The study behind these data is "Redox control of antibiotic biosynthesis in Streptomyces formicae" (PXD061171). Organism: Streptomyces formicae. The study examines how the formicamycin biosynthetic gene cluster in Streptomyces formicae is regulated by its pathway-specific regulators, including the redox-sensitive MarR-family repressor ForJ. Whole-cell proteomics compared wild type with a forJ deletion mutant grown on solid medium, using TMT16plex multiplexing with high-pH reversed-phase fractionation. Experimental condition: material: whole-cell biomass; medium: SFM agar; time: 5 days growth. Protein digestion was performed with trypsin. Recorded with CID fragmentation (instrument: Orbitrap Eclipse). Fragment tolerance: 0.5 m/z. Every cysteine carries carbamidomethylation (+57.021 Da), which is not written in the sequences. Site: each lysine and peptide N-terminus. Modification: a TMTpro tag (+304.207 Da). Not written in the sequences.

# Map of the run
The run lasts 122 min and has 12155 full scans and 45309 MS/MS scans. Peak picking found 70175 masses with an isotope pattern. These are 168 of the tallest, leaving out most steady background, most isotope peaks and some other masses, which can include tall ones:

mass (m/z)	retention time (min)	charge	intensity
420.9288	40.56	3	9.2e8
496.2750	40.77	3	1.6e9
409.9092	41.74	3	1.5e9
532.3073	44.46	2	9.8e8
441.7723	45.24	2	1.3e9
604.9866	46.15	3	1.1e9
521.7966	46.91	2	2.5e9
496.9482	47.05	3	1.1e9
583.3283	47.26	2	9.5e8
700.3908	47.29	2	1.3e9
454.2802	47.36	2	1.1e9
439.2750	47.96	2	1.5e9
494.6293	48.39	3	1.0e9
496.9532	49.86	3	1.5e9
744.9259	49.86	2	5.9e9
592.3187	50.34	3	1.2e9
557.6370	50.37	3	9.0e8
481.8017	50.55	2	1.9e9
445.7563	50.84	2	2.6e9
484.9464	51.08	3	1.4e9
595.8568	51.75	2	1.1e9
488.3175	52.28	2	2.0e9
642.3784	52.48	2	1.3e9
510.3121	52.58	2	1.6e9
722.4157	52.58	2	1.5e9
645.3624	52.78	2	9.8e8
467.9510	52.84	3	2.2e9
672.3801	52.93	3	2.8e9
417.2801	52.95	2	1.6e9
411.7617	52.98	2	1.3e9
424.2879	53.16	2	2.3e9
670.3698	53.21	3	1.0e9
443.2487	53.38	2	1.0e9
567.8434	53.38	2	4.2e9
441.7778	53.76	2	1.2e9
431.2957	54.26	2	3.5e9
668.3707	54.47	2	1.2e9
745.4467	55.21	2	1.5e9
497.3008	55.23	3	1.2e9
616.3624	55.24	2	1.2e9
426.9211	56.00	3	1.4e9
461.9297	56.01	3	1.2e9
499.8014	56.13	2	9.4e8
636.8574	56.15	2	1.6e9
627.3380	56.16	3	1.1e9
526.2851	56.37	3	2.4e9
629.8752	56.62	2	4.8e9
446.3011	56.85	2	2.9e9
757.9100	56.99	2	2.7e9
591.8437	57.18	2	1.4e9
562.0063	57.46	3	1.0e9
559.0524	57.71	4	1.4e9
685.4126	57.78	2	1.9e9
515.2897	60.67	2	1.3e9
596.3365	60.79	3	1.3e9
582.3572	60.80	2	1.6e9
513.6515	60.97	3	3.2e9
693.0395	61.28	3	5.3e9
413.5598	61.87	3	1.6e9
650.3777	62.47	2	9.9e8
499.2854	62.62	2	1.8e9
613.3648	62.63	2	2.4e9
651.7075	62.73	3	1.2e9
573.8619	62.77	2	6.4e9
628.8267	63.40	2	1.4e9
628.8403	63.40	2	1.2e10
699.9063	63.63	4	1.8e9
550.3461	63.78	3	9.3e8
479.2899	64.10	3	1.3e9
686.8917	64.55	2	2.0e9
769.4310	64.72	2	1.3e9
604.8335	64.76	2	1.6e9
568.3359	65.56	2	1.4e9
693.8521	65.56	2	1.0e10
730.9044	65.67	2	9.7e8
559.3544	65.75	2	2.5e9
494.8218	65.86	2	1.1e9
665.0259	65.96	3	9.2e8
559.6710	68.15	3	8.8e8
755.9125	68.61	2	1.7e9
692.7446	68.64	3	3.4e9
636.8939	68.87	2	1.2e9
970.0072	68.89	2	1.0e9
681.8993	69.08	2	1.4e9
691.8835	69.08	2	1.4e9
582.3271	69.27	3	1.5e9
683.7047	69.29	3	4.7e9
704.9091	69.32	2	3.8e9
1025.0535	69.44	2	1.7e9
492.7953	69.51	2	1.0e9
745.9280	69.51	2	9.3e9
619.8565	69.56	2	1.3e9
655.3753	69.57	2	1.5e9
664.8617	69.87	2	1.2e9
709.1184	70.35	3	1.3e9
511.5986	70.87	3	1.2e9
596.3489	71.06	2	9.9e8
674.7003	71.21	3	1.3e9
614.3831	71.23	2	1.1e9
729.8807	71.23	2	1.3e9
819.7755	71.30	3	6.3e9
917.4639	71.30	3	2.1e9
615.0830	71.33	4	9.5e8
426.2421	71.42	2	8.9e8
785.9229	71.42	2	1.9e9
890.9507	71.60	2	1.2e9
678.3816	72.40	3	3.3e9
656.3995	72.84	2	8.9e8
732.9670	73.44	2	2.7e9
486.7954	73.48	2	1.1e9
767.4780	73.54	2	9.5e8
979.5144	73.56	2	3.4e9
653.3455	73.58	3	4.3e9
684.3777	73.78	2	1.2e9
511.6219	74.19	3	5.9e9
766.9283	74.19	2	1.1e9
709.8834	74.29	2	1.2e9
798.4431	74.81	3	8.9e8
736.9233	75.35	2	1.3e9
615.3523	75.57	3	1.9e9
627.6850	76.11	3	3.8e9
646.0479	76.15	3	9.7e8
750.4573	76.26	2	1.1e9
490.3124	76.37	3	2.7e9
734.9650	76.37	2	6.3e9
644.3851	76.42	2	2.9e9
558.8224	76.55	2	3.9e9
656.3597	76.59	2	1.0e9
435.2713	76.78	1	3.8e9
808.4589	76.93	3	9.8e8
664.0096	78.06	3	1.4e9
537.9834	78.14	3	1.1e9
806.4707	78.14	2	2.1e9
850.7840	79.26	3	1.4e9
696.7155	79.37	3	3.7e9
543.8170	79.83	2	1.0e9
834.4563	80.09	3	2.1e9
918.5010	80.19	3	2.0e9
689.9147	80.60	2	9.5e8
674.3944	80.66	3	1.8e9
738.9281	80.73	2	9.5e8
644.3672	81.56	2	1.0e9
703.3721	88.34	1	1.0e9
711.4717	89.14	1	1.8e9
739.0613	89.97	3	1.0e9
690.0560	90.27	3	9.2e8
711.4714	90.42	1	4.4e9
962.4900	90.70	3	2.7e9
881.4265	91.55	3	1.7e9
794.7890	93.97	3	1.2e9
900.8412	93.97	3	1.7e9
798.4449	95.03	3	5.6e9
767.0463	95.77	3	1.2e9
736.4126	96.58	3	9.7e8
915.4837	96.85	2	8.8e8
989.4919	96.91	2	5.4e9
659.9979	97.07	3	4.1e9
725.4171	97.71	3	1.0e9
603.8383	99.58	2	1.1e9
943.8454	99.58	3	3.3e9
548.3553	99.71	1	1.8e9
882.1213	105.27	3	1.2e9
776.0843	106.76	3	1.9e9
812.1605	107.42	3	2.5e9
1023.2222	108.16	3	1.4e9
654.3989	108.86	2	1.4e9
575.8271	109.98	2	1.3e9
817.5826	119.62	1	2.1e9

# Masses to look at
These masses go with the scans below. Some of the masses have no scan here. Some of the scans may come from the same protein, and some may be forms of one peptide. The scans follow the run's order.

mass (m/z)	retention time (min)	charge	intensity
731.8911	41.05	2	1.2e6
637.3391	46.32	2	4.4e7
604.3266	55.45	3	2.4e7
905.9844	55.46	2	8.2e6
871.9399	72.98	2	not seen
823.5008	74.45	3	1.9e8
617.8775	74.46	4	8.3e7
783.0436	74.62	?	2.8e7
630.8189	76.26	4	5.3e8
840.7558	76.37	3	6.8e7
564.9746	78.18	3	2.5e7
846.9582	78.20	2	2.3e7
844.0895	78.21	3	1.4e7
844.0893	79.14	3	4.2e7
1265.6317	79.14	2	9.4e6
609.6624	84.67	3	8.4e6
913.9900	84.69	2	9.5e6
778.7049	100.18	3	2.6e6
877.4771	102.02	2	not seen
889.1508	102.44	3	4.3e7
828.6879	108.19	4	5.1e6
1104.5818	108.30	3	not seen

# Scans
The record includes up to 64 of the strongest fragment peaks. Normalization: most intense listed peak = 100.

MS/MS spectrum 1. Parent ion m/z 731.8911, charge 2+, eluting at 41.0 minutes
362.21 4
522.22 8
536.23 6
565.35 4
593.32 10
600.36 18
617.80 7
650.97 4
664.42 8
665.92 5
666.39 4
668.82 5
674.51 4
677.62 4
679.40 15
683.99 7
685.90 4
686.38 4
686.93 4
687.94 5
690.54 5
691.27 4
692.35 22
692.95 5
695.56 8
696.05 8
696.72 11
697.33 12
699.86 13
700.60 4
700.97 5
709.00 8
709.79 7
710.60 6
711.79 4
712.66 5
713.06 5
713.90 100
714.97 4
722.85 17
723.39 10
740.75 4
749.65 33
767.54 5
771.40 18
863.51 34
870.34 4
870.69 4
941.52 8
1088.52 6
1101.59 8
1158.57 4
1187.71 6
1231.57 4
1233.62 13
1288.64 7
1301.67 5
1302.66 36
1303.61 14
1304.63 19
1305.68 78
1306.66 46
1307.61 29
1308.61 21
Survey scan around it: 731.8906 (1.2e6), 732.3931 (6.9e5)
Peak labels:
b6	863.51
b4	692.35
y7	771.40
y5	600.36
precursor-H2O++	722.85
y6-NH3	697.33
b3	593.32
y9	941.52
y10	1101.59
b2	522.22
a4	664.42
b10	1288.64
b8	1088.52
b9	1187.71
b4-H2O	674.51
b1	362.21
a3	565.35
Shortlist:
  GCAVGNPQVTR	0.99
Source protein: DUF2254 domain-containing protein (KY5_6949c, A0A291QKB5)

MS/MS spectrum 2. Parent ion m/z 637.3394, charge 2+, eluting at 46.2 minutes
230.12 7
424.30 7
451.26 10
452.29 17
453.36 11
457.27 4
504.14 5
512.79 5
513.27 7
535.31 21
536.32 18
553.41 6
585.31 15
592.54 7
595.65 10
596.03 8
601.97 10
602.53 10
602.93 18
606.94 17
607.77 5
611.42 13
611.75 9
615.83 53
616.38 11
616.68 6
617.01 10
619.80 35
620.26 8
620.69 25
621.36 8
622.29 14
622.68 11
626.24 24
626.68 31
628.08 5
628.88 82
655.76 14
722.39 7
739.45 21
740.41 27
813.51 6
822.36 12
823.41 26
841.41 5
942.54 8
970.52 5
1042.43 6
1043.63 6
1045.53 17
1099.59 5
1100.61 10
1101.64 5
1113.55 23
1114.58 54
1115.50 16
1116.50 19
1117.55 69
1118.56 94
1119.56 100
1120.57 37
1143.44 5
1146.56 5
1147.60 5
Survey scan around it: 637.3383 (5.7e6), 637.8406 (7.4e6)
Peak labels:
b4	739.45
y5 or b2-H2O	535.31
b1	452.29
y8	822.36
a1	424.30
b3-H2O	592.54
b2	553.41
b7	1042.43
b8	1099.59
Shortlist:
  FTGETTTGR	0.70
Source protein: Aldehyde dehydrogenase (KY5_0560, A0A291Q245), if the peptide is right

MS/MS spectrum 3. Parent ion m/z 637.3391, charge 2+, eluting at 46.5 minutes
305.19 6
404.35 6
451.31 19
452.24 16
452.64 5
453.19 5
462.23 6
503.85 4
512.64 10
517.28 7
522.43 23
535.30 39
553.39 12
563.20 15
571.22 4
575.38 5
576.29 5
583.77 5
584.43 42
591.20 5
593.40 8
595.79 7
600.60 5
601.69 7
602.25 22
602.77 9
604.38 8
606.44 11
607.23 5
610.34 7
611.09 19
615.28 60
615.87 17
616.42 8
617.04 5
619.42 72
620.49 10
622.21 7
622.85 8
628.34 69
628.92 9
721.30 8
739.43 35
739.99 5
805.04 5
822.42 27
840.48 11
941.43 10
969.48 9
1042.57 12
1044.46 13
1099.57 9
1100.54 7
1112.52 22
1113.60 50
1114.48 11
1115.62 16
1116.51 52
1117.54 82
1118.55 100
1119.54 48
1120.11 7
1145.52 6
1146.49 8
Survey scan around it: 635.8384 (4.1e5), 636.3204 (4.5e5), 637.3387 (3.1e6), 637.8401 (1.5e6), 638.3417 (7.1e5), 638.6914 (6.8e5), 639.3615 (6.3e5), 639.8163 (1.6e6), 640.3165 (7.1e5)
Peak labels:
precursor-H2O++	628.34
y5	535.30
b4	739.43
y8	822.42
b2	553.39
b7	1042.57
b5	840.48
b6	941.43
b8	1099.57
b3-NH3	593.40
b8 isotope	1100.54
y5-H2O	517.28
b3	610.34
Shortlist:
  FTGETTTGR	0.99
Source protein: Aldehyde dehydrogenase (KY5_0560, A0A291Q245)

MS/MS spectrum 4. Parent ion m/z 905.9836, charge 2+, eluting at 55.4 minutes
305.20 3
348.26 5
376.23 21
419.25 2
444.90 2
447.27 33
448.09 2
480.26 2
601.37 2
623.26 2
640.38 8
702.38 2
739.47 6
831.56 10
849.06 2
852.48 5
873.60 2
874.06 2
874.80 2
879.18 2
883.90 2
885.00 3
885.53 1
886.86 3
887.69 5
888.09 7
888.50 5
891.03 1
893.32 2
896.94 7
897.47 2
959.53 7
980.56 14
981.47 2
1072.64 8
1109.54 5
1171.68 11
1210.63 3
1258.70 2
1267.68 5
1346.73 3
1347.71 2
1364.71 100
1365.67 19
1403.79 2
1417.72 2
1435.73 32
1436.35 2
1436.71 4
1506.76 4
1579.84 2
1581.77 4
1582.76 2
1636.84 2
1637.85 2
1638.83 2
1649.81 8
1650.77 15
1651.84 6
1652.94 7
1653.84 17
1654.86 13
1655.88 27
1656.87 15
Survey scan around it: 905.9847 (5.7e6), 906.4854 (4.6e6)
Peak labels:
y13	1364.71
b2	447.27
y14	1435.73
b1	376.23
y13 isotope	1365.67
y9	980.56
b10	1171.68
b6	831.56
y5	640.38
b9	1072.64
precursor-H2O++	896.94
b8	959.53
y6	739.47
b7	888.50
y10	1109.54
y7	852.48
a1	348.26
y12	1267.68
y13-H2O	1346.73
y11	1210.63
b11	1258.70
b12-H2O	1403.79
y14-H2O	1417.72
b5	702.38
y9 isotope	981.47
a2	419.25
b4	601.37
b14	1636.84
b14 isotope	1637.85
b2 isotope	448.09
Shortlist:
  AAPGTEGAIVSYQSR	0.99
Source protein: Aldehyde dehydrogenase (KY5_0560, A0A291Q245)

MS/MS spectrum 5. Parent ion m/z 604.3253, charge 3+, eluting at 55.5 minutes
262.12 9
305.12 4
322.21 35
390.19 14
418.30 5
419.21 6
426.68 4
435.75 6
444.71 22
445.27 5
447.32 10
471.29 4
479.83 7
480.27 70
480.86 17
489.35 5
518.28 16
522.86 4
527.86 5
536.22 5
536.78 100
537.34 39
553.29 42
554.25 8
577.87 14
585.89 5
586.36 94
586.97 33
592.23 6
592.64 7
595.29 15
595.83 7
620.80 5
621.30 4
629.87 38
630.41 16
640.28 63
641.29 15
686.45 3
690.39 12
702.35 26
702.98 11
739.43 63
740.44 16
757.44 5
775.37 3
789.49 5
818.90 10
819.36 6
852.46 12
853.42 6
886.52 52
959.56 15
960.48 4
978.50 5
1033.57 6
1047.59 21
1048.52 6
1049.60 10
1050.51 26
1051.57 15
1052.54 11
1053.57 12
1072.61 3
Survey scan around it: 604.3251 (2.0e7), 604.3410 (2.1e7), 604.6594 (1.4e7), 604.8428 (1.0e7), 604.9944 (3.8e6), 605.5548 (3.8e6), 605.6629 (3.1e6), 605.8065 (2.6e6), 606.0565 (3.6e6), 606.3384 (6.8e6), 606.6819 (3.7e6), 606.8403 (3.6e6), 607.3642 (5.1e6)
The same neutral mass as scan 4, at another charge and at about the same time. Recurring here: scan 4's b2, b8, b9, y5, y6 and y7.
Peak labels:
b9++	536.78
b10++	586.36
b8++	480.27
y5	640.28
y6	739.43
y4	553.29
b11++	629.87
b5 or b12-H2O++	702.35
b7++	444.71
y6 isotope	740.44
y5 isotope	641.29
b8	959.56
y3	390.19
y7	852.46
b2	447.32
b14++	818.90
y2	262.12
y4 isotope	554.25
y7 isotope	853.42
b7-H2O++	435.75
a2	419.21
b11-H2O++	620.80
y4-NH3	536.22
b9-H2O++	527.86
y7++	426.68
b8 isotope	960.48
b8-H2O++	471.29
b13++	775.37
b9	1072.61
Shortlist:
  AAPGTEGAIVSYQSR	0.99
Source protein: Aldehyde dehydrogenase (KY5_0560, A0A291Q245)

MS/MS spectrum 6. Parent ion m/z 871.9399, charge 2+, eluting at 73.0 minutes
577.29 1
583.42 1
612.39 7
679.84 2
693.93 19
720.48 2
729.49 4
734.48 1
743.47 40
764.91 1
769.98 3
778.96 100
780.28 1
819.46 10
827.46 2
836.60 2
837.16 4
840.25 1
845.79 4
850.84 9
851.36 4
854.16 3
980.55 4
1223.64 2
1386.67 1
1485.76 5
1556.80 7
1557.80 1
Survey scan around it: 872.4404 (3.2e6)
Peak labels:
b11++	778.96
b10++	743.47
b9++	693.93
b8++	612.39
b11	1556.80
b10	1485.76
b5	980.55
b11-H2O++	769.98
b12++	827.46
b8	1223.64
b3	720.48
b11 isotope	1557.80
b9	1386.67
b2	583.42
Shortlist:
  YDHFIGGEYVAPA	0.99
Source protein: Aldehyde dehydrogenase (KY5_0560, A0A291Q245)

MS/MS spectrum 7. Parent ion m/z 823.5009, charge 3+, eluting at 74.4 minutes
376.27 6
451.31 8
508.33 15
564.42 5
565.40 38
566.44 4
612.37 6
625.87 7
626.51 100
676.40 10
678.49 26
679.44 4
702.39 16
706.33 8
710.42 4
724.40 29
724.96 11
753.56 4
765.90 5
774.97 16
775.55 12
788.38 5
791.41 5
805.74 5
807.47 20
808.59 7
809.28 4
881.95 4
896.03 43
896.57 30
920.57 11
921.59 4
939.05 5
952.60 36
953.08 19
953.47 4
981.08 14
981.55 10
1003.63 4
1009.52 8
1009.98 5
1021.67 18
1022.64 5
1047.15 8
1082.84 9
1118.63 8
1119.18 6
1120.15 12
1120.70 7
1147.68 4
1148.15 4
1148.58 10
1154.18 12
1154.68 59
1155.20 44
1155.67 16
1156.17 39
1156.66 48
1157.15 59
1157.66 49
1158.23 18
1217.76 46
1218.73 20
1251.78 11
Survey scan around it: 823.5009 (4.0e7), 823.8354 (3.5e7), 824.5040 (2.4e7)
Peak labels:
b6++ or y12+++	626.51
y9	1217.76
b11++	896.03
y3	565.40
b12++	952.60
b8++	724.40
y4	678.49
y5	807.47
y9 isotope	1218.73
y7	1021.67
b9++	774.97
y2	508.33
b13++	981.08
y6	920.57
b6	1251.78
y1	451.31
b4	706.33
b14++	1009.52
y14++	1047.15
y5 isotope	808.59
y8	1120.70
b1	376.27
y12++	939.05
y7 isotope	1022.64
a3	564.42
y3 isotope	566.44
y4 isotope	679.44
y6 isotope	921.59
Shortlist:
  ASENIKPVTLELGGK	0.99
Source protein: Aldehyde dehydrogenase (KY5_0560, A0A291Q245)

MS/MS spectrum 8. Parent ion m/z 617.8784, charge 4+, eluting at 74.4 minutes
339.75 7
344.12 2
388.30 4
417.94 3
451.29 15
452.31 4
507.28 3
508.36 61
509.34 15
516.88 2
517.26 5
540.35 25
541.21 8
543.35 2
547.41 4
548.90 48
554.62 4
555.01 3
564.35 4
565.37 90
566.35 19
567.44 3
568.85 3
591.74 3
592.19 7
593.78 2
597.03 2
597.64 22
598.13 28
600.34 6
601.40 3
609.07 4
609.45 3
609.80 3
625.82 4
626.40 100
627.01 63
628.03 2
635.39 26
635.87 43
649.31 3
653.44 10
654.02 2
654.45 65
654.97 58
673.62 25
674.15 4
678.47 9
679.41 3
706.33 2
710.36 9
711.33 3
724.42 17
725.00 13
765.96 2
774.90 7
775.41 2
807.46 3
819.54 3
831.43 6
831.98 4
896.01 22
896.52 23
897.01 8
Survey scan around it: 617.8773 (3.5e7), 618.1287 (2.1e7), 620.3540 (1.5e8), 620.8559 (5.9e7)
The same neutral mass as scan 7, in a different charge state and at about the same time. Recurring here: scan 7's b4, b8++, b11++, y1, y2, y3, y4 and y5.
Peak labels:
b6++ or y12+++	626.40
y3	565.37
y2	508.36
b11++	896.52
y3 isotope	566.35
b8++	724.42
y1	451.29
y2 isotope	509.34
y4	678.47
y1 isotope	452.31
a3	564.35
y4 isotope	679.41
b5	819.54
y5	807.46
b4	706.33
Shortlist:
  ASENIKPVTLELGGK	0.99
Source protein: Aldehyde dehydrogenase (KY5_0560, A0A291Q245)

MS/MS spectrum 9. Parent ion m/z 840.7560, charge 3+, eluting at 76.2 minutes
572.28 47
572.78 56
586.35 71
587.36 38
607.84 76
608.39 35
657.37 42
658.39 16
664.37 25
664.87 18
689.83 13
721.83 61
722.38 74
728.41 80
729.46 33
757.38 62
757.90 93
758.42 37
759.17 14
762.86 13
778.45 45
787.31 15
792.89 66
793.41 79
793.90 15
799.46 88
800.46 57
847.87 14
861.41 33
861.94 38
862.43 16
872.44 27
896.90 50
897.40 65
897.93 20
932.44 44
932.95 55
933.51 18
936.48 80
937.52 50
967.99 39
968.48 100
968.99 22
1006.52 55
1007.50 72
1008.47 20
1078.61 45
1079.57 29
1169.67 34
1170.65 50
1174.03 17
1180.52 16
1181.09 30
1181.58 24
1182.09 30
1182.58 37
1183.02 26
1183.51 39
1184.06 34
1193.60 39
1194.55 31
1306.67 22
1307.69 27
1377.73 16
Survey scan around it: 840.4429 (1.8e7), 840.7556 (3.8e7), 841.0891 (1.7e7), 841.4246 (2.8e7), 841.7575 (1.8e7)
Peak labels:
b17++	968.48
y8	799.46
y7	728.41
y9	936.48
b9++	607.84
y10	1007.50
y5	586.35
b13++	792.89
b12++	757.38
b11++	721.83
y8 isotope	800.46
b7	1006.52
b16++	932.95
b15++	896.90
y9 isotope	937.52
b8++	572.28
b5	778.45
y11	1078.61
y6	657.37
y12	1193.60
y7 isotope	729.46
b14++	861.41
y12 isotope	1194.55
y11 isotope	1079.57
b10++	664.37
y13	1306.67
y10 isotope	1008.47
b21++	1174.03
y6 isotope	658.39
y14	1377.73
y14++	689.83
Shortlist:
  GTAEDVEHALDAAHAAAPAWGR	0.99
Source protein: Aldehyde dehydrogenase (KY5_0560, A0A291Q245)

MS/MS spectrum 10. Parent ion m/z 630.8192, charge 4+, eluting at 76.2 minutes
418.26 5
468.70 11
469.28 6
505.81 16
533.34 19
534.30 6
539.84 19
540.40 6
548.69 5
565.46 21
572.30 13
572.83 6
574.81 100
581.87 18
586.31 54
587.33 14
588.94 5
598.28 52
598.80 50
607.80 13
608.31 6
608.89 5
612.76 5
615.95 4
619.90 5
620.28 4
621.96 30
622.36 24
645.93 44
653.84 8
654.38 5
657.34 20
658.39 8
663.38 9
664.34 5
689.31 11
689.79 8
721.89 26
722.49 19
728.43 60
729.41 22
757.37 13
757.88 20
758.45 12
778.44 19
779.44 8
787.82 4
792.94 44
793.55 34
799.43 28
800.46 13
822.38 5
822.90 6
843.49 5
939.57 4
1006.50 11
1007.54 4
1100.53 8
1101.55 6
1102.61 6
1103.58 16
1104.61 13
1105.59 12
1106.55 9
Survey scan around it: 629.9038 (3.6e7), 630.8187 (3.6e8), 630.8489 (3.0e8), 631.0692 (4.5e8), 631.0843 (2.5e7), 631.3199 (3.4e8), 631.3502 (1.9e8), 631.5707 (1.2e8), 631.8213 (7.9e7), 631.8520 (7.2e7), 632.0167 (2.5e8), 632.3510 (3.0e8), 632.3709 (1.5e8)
Same neutral mass as scan 9, at another charge and at about the same time. The peaks in common include that scan's b9++, b11++, b12++, b13++, y5, y6, y7 and y8.
Peak labels:
b14+++	574.81
y7	728.43
y5	586.31
b15+++	598.28
b17+++	645.93
b13++	792.94
y8	799.43
b11++	721.89
y7 isotope	729.41
y6	657.34
b5	778.44
y11++	539.84
y17+++	581.87
y15+++	505.81
y5 isotope	587.33
b12++	757.37
b9++	607.80
b8++	572.30
y8 isotope	800.46
y9++	468.70
y14++	689.31
b7	1006.50
b4	663.38
b5 isotope	779.44
y13++	653.84
y6 isotope	658.39
y16++	822.38
y3	418.26
Shortlist:
  GTAEDVEHALDAAHAAAPAWGR	0.99
Source protein: Aldehyde dehydrogenase (KY5_0560, A0A291Q245)

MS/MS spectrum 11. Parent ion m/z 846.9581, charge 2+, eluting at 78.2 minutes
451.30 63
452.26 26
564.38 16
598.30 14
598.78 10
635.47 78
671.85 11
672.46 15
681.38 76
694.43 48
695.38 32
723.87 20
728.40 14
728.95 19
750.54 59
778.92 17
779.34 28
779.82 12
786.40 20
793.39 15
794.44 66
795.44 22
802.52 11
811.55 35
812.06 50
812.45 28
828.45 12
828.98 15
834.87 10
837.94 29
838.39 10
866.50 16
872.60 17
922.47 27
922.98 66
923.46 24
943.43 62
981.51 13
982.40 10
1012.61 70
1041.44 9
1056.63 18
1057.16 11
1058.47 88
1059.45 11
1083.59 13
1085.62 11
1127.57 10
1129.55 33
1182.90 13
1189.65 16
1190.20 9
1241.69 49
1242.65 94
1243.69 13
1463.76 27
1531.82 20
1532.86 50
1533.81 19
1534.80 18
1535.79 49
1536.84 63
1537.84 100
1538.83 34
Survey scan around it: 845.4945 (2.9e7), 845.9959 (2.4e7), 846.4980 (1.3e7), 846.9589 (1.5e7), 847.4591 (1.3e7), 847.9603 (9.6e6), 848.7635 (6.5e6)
Peak labels:
b8	1242.65
b6	1058.47
y3	635.47
b3	681.38
y6	1012.61
y1	451.30
b5	943.43
y4	750.54
y8	1241.69
b7	1129.55
precursor-H2O++	837.94
y2	564.38
b8 isotope	1243.69
b4	828.45
b6 isotope	1059.45
y7	1127.57
b6-NH3	1041.44
Shortlist:
  FNDFDDAIK	0.99
Source protein: Aldehyde dehydrogenase (KY5_0560, A0A291Q245)

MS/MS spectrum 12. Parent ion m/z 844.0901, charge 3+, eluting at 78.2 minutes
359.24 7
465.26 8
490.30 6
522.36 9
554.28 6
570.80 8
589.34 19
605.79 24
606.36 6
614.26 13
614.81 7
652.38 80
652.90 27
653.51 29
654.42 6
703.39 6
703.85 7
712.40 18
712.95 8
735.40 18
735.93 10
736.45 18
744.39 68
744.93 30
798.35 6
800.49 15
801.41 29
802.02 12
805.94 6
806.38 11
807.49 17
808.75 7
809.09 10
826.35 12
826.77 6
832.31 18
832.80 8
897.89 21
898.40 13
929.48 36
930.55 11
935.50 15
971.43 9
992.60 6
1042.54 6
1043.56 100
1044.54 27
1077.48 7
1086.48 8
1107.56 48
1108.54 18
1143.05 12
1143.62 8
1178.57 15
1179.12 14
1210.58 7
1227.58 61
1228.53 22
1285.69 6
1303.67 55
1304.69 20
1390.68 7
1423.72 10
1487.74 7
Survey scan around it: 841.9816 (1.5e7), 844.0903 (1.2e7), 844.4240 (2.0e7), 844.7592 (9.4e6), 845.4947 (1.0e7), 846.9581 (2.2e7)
Peak labels:
b6	1043.56
y12++	652.38
y14++	744.39
b8	1227.58
y12	1303.67
y10	1107.56
b5	929.48
y15++	801.41
b6 isotope	1044.54
b8 isotope	1228.53
b14++	897.89
y12 isotope	1304.69
y5	589.34
y6	736.45
b10++	712.40
y14-H2O++	735.40
y10 isotope	1108.54
y7	807.49
b19++	1178.57
b4	800.49
y8	935.50
b18++	1143.05
b5 isotope	930.55
b10	1423.72
b15++	971.43
b6++	522.36
b5++	465.26
b7++	570.80
b17++	1086.48
y3	359.24
y13	1390.68
b17-H2O++	1077.48
b8-NH3	1210.58
y14	1487.74
b12++	798.35
y9	992.60
b10-H2O++	703.39
y10++	554.28
b2	490.30
y12-H2O	1285.69
Shortlist:
  GQYFENPSPVN(deam)GQAFTEIAR	0.98
Source protein: Aldehyde dehydrogenase (KY5_0560, A0A291Q245)

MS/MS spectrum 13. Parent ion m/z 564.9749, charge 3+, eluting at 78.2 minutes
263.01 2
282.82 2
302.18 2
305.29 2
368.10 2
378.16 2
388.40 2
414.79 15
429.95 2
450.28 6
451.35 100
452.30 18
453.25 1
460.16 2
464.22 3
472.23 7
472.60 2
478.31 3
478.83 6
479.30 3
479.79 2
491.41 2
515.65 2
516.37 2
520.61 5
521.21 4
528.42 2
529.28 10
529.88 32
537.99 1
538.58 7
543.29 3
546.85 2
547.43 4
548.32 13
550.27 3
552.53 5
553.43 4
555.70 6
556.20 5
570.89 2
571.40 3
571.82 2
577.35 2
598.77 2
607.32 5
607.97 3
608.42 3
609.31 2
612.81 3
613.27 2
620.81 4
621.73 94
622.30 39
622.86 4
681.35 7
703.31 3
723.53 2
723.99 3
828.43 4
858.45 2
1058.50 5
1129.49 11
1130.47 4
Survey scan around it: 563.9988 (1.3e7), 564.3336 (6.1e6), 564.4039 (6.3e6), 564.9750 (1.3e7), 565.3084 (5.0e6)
The same neutral mass as scan 11, at another charge and at about the same time. Recurring here: scan 11's b3, b4, b6, b7 and y1.
Peak labels:
y1	451.35
b8++	622.30
b6++	529.88
b4++	414.79
b2-H2O	548.32
b7	1129.49
b3	681.35
b5++	472.23
b6	1058.50
y2-NH3	547.43
b4	828.43
b7 isotope	1130.47
y2++	282.82
Shortlist:
  FNDFDDAIK	0.99
Source protein: Aldehyde dehydrogenase (KY5_0560, A0A291Q245)

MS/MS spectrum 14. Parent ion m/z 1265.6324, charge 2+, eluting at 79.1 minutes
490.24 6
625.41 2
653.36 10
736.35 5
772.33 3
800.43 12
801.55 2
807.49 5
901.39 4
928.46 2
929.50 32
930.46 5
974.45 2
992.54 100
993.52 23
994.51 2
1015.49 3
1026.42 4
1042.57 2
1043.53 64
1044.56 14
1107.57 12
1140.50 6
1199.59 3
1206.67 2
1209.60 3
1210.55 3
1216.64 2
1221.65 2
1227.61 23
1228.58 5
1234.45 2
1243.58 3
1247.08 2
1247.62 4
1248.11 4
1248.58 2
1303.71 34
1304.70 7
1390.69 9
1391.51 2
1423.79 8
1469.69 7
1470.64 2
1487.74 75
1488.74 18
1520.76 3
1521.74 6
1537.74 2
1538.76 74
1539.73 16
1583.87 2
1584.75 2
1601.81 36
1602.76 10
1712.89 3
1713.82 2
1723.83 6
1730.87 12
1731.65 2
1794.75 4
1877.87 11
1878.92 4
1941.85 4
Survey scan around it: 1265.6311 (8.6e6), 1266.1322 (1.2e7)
Same neutral mass as scan 12, at another charge. The peaks in common include scan 12's b10, y6, y7, y9, y10, y12, y13 and y14.
Peak labels:
y9	992.54
y14	1487.74
b11	1538.76
b6	1043.53
y15	1601.81
y12	1303.71
b5	929.50
b8	1227.61
y9 isotope	993.52
y14 isotope	1488.74
b11 isotope	1539.73
b6 isotope	1044.56
y16	1730.87
b4	800.43
y10	1107.57
y17	1877.87
b3	653.36
y15 isotope	1602.76
y13	1390.69
b10	1423.79
y14-H2O	1469.69
y12 isotope	1304.70
b2	490.24
b11-NH3	1521.74
b13	1723.83
b7	1140.50
b8 isotope	1228.58
b5 isotope	930.46
y6	736.35
y7	807.49
b14	1794.75
y17 isotope	1878.92
b15	1941.85
a5	901.39
b6-NH3	1026.42
b8-H2O	1209.60
b11-H2O	1520.76
a6	1015.49
y16-H2O	1712.89
a8	1199.59
a3	625.41
y15-H2O	1583.87
y13 isotope	1391.51
y11	1206.67
y9-H2O	974.45
b4 isotope	801.55
Shortlist:
  GQYFENPSPVN(deam)GQAFTEIAR	0.98
Source protein: Aldehyde dehydrogenase (KY5_0560, A0A291Q245)

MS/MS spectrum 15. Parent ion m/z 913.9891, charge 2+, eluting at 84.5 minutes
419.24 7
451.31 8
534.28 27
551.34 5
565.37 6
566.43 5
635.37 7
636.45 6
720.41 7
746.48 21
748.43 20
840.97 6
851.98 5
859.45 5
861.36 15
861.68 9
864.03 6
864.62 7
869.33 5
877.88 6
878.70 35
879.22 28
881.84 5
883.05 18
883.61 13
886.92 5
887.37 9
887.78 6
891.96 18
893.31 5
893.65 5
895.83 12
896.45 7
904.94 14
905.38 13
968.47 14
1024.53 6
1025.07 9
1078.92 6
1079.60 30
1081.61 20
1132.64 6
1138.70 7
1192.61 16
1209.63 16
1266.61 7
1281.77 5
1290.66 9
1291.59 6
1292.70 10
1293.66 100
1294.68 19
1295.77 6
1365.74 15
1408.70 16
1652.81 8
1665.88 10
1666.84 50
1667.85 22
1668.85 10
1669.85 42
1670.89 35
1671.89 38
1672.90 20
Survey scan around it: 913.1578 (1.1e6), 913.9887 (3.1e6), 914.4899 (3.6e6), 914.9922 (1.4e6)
Peak labels:
y12	1293.66
y10	1079.60
b2	534.28
y7	746.48
b4	748.43
b7	1081.61
y12 isotope	1294.68
y11	1192.61
y13	1408.70
b9	1209.63
b11	1365.74
precursor-H2O++	904.94
b6	968.47
a5	883.61
b13	1652.81
b10	1266.61
b8	1138.70
b3	635.37
a4	720.41
b1	419.24
y8	859.45
Shortlist:
  NDTLYGLGAGVWTR	0.99
Source protein: Aldehyde dehydrogenase (KY5_0560, A0A291Q245)

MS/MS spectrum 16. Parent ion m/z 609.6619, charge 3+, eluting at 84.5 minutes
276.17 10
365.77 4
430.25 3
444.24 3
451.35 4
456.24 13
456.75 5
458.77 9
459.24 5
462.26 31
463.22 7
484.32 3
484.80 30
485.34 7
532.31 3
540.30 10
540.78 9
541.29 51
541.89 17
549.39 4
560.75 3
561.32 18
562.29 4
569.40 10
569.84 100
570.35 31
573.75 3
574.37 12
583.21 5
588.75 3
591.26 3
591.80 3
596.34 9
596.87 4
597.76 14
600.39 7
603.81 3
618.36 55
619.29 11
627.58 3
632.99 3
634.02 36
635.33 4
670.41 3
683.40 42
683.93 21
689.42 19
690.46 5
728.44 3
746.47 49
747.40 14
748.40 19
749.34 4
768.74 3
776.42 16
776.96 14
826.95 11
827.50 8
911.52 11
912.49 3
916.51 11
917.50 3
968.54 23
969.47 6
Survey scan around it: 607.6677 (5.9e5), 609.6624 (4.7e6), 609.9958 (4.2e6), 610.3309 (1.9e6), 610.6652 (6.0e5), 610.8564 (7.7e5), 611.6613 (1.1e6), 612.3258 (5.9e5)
Same neutral mass as scan 15, in a different charge state and at about the same time. Shared peaks include that scan's b3, b4, b6 and y7.
Peak labels:
b8++	569.84
y5	618.36
b7++	541.29
y7	746.47
b11++	683.40
b10++	634.02
y3	462.26
b6++	484.80
b6	968.54
b4	748.40
y6	689.42
y4	561.32
b12++	776.42
y7 isotope	747.40
b5	911.52
y5 isotope	619.29
y9	916.51
b13++	826.95
y2	276.17
y10++	540.30
y9++	458.77
y5-H2O	600.39
y3 isotope	463.22
b6 isotope	969.47
y6 isotope	690.46
b4 isotope	749.34
y4 isotope	562.29
b3	635.33
y7-H2O	728.44
y9 isotope	917.50
b5 isotope	912.49
y8++	430.25
y3-H2O	444.24
Shortlist:
  NDTLYGLGAGVWTR	0.99
Source protein: Aldehyde dehydrogenase (KY5_0560, A0A291Q245)

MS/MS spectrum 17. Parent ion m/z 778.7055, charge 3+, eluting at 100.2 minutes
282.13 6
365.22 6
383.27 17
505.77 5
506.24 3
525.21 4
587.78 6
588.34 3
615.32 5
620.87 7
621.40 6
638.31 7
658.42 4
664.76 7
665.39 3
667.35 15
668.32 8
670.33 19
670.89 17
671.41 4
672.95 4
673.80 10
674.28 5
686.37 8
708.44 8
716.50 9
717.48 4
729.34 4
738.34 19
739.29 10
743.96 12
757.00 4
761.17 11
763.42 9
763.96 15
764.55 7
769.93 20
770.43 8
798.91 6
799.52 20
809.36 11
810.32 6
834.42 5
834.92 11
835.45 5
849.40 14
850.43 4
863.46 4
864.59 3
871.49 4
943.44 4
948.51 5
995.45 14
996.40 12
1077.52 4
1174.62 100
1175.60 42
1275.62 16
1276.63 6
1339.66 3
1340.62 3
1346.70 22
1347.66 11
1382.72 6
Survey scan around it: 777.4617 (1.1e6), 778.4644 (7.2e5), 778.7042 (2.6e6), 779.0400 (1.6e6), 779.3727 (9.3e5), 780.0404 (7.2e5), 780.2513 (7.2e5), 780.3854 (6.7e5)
Peak labels:
b9++	670.33
y6	738.34
y5	667.35
y8	995.45
b12++	834.92
y7	809.36
y6 isotope	739.29
b4	716.50
b10++	763.42
y5 isotope	668.32
b8++	620.87
b11++	798.91
y7 isotope	810.32
b4 isotope	717.48
b5	863.46
y9-NH3	1077.52
b9	1339.66
Shortlist:
  SPNIFFDDVWAAN(deam)DDFR	0.75
Source protein: Aldehyde dehydrogenase (KY5_0560, A0A291Q245), if the peptide is right

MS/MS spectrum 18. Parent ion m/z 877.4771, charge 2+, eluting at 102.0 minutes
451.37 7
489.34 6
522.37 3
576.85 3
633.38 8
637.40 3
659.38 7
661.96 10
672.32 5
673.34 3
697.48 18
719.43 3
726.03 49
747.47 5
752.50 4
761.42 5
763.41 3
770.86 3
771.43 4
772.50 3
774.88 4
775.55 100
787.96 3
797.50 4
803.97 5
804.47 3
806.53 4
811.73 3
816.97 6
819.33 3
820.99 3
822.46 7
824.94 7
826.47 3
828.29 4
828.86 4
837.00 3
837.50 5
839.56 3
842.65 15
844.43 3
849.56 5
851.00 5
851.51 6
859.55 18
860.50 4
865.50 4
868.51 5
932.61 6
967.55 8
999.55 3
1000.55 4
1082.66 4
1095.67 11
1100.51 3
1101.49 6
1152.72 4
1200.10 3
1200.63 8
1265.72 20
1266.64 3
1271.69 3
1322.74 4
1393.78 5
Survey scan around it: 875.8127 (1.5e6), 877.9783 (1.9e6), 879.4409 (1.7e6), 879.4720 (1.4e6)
Peak labels:
b9 or y12	1265.72
b7	1095.67
y7	659.38
y8	822.46
b6	932.61
b11	1393.78
b8	1152.72
b10	1322.74
y8-H2O	804.47
Shortlist:
  IANDTLYGLGAGVW	0.90
Source protein: Aldehyde dehydrogenase (KY5_0560, A0A291Q245)

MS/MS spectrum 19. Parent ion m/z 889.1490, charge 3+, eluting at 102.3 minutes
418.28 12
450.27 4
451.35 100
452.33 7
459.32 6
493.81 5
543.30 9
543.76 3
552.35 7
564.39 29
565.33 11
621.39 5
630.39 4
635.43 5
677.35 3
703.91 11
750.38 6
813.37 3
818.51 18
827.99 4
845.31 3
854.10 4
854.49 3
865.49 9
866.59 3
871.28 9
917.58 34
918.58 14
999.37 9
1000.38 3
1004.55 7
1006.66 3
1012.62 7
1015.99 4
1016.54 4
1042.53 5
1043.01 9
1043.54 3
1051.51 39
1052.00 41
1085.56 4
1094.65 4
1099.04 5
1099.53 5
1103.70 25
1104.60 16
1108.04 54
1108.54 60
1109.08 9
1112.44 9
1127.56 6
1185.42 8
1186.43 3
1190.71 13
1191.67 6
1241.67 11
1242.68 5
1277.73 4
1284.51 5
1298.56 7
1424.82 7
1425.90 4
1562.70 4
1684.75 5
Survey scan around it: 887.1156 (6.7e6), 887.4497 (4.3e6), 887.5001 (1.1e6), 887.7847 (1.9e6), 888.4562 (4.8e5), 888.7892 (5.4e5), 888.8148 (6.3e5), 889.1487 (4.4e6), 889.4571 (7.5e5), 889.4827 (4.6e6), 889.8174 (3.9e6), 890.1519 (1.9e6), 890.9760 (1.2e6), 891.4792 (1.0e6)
Against scan 13, this peptide measures about 972.52 Da heavier. The peaks in common include that scan's y1. Shifted by that mass, divided by the ion's charge: that scan's b6++ to 1015.99 (b16++ here), b8++ to 1108.54 (b18++ here).
Peak labels:
y1	451.35
b18++	1108.54
b17++	1052.00
b6	917.58
y2	564.39
b8	1103.70
b5	818.51
b8 isotope	1104.60
b6 isotope	918.58
b9	1190.71
b1	418.28
y8	1241.67
b11-H2O++	703.91
y5	865.49
b11	1424.82
y6	1012.62
y1 isotope	452.33
b7	1004.55
b9 isotope	1191.67
y4	750.38
y7	1127.56
b18-H2O++	1099.04
y8++	621.39
y8 isotope	1242.68
y3	635.43
b10-H2O++	630.39
b10	1277.73
y11	1562.70
b16++	1015.99
b11 isotope	1425.90
y5 isotope	866.59
Shortlist:
  IFGPVVSVSSFNDFDDAIK	0.99
Source protein: Aldehyde dehydrogenase (KY5_0560, A0A291Q245)

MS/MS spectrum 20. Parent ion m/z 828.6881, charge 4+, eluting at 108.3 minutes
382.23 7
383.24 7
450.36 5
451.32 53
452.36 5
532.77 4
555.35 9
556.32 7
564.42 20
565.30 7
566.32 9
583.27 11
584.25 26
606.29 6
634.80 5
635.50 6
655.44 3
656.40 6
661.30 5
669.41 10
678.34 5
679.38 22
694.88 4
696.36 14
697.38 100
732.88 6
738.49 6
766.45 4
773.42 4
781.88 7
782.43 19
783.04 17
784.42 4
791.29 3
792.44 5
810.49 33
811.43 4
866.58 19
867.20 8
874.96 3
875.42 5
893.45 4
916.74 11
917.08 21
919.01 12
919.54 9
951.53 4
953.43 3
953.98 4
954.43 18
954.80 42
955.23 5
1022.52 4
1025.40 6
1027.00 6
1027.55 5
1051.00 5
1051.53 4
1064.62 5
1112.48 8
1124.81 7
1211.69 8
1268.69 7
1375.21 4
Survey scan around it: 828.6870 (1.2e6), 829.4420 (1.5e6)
Compared with scan 19, the neutral mass is about 646.30 Da heavier. The peaks in common include scan 19's y1, y2 and y3. Moved by the same mass: that scan's b1 to 1064.62 (b6 here).
Peak labels:
y1	451.32
y2	564.42
b14++	919.01
b7	1211.69
y18++	1124.81
b8	1268.69
y3	635.50
y1 isotope	452.36
y17++	1051.00
b6	1064.62
y16++	1022.52
y9++	694.88
b5	951.53
y13++	874.96
Shortlist:
  IFQEEIFGPVVSVSSFNDFDDAIK	0.99
Source protein: Aldehyde dehydrogenase (KY5_0560, A0A291Q245)

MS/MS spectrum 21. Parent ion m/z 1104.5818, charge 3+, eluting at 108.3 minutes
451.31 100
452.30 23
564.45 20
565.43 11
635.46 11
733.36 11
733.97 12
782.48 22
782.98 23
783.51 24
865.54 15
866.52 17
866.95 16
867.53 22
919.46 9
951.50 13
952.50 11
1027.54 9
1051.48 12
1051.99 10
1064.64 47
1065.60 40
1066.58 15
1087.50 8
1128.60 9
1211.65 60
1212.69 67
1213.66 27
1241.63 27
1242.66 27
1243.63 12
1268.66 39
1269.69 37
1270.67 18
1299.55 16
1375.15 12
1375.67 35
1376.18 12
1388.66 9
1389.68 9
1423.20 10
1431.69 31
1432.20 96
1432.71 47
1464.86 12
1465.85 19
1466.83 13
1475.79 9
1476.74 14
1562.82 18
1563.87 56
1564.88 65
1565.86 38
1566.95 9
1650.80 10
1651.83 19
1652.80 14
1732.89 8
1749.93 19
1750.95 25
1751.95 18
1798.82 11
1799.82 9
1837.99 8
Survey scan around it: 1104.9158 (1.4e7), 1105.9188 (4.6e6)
The same neutral mass as scan 20, at another charge and at about the same time. Shared peaks include scan 20's b6, b7, b8, b14++, y1, y2, y3 and y17++.
Peak labels:
y1	451.31
b11 isotope	1564.88
b7	1211.65
b11	1563.87
b6	1064.64
b6 isotope	1065.60
b8	1268.66
b8 isotope	1269.69
b23++	1431.69
y8	1241.63
b13 isotope	1750.95
y1 isotope	452.30
y2	564.45
b13	1749.93
y11	1562.82
y5	865.54
b5	951.50
y17++	1051.48
b22++	1375.15
b10	1464.86
y4-NH3 or b10++	733.36
y3	635.46
b12	1650.80
y10	1475.79
b14++	919.46
y9	1388.66
Shortlist:
  IFQEEIFGPVVSVSSFNDFDDAIK	0.99
Source protein: Aldehyde dehydrogenase (KY5_0560, A0A291Q245)

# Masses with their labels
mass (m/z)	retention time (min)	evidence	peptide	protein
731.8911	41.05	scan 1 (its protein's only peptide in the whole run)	GCAVGNPQVTR	DUF2254 domain-containing protein (A0A291QKB5) (rests on one peptide)
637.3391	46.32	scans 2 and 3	FTGETTTGR	Aldehyde dehydrogenase (A0A291Q245)
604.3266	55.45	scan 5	AAPGTEGAIVSYQSR	Aldehyde dehydrogenase (A0A291Q245)
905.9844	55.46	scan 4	AAPGTEGAIVSYQSR	Aldehyde dehydrogenase (A0A291Q245)
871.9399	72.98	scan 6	YDHFIGGEYVAPA	Aldehyde dehydrogenase (A0A291Q245)
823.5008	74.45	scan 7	ASENIKPVTLELGGK	Aldehyde dehydrogenase (A0A291Q245)
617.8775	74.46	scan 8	ASENIKPVTLELGGK	Aldehyde dehydrogenase (A0A291Q245)
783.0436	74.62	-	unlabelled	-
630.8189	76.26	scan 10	GTAEDVEHALDAAHAAAPAWGR	Aldehyde dehydrogenase (A0A291Q245)
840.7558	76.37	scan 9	GTAEDVEHALDAAHAAAPAWGR	Aldehyde dehydrogenase (A0A291Q245)
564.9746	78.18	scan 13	FNDFDDAIK	Aldehyde dehydrogenase (A0A291Q245)
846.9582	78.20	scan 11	FNDFDDAIK	Aldehyde dehydrogenase (A0A291Q245)
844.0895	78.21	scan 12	GQYFENPSPVN(deam)GQAFTEIAR	Aldehyde dehydrogenase (A0A291Q245)
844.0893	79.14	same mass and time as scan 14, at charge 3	GQYFENPSPVN(deam)GQAFTEIAR	Aldehyde dehydrogenase (A0A291Q245)
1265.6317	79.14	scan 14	GQYFENPSPVN(deam)GQAFTEIAR	Aldehyde dehydrogenase (A0A291Q245)
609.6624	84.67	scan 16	NDTLYGLGAGVWTR	Aldehyde dehydrogenase (A0A291Q245)
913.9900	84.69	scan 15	NDTLYGLGAGVWTR	Aldehyde dehydrogenase (A0A291Q245)
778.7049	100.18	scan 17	SPNIFFDDVWAAN(deam)DDFR (uncertain)	Aldehyde dehydrogenase (A0A291Q245), if the peptide is right
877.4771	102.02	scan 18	IANDTLYGLGAGVW	Aldehyde dehydrogenase (A0A291Q245)
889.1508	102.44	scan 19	IFGPVVSVSSFNDFDDAIK	Aldehyde dehydrogenase (A0A291Q245)
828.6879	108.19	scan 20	IFQEEIFGPVVSVSSFNDFDDAIK	Aldehyde dehydrogenase (A0A291Q245)
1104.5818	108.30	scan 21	IFQEEIFGPVVSVSSFNDFDDAIK	Aldehyde dehydrogenase (A0A291Q245)

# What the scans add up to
- Scans 3, 4, 5, 6, 7, 8, 9, 10, 11, 12, 13, 14, 15, 16, 18, 19, 20 and 21: 11 peptides of Aldehyde dehydrogenase (KY5_0560, A0A291Q245). These scans cover residues 5-32, 34-75, 239-247, 253-267 and 399-438 of its 507 residues. Scans 2 and 17 may belong here too.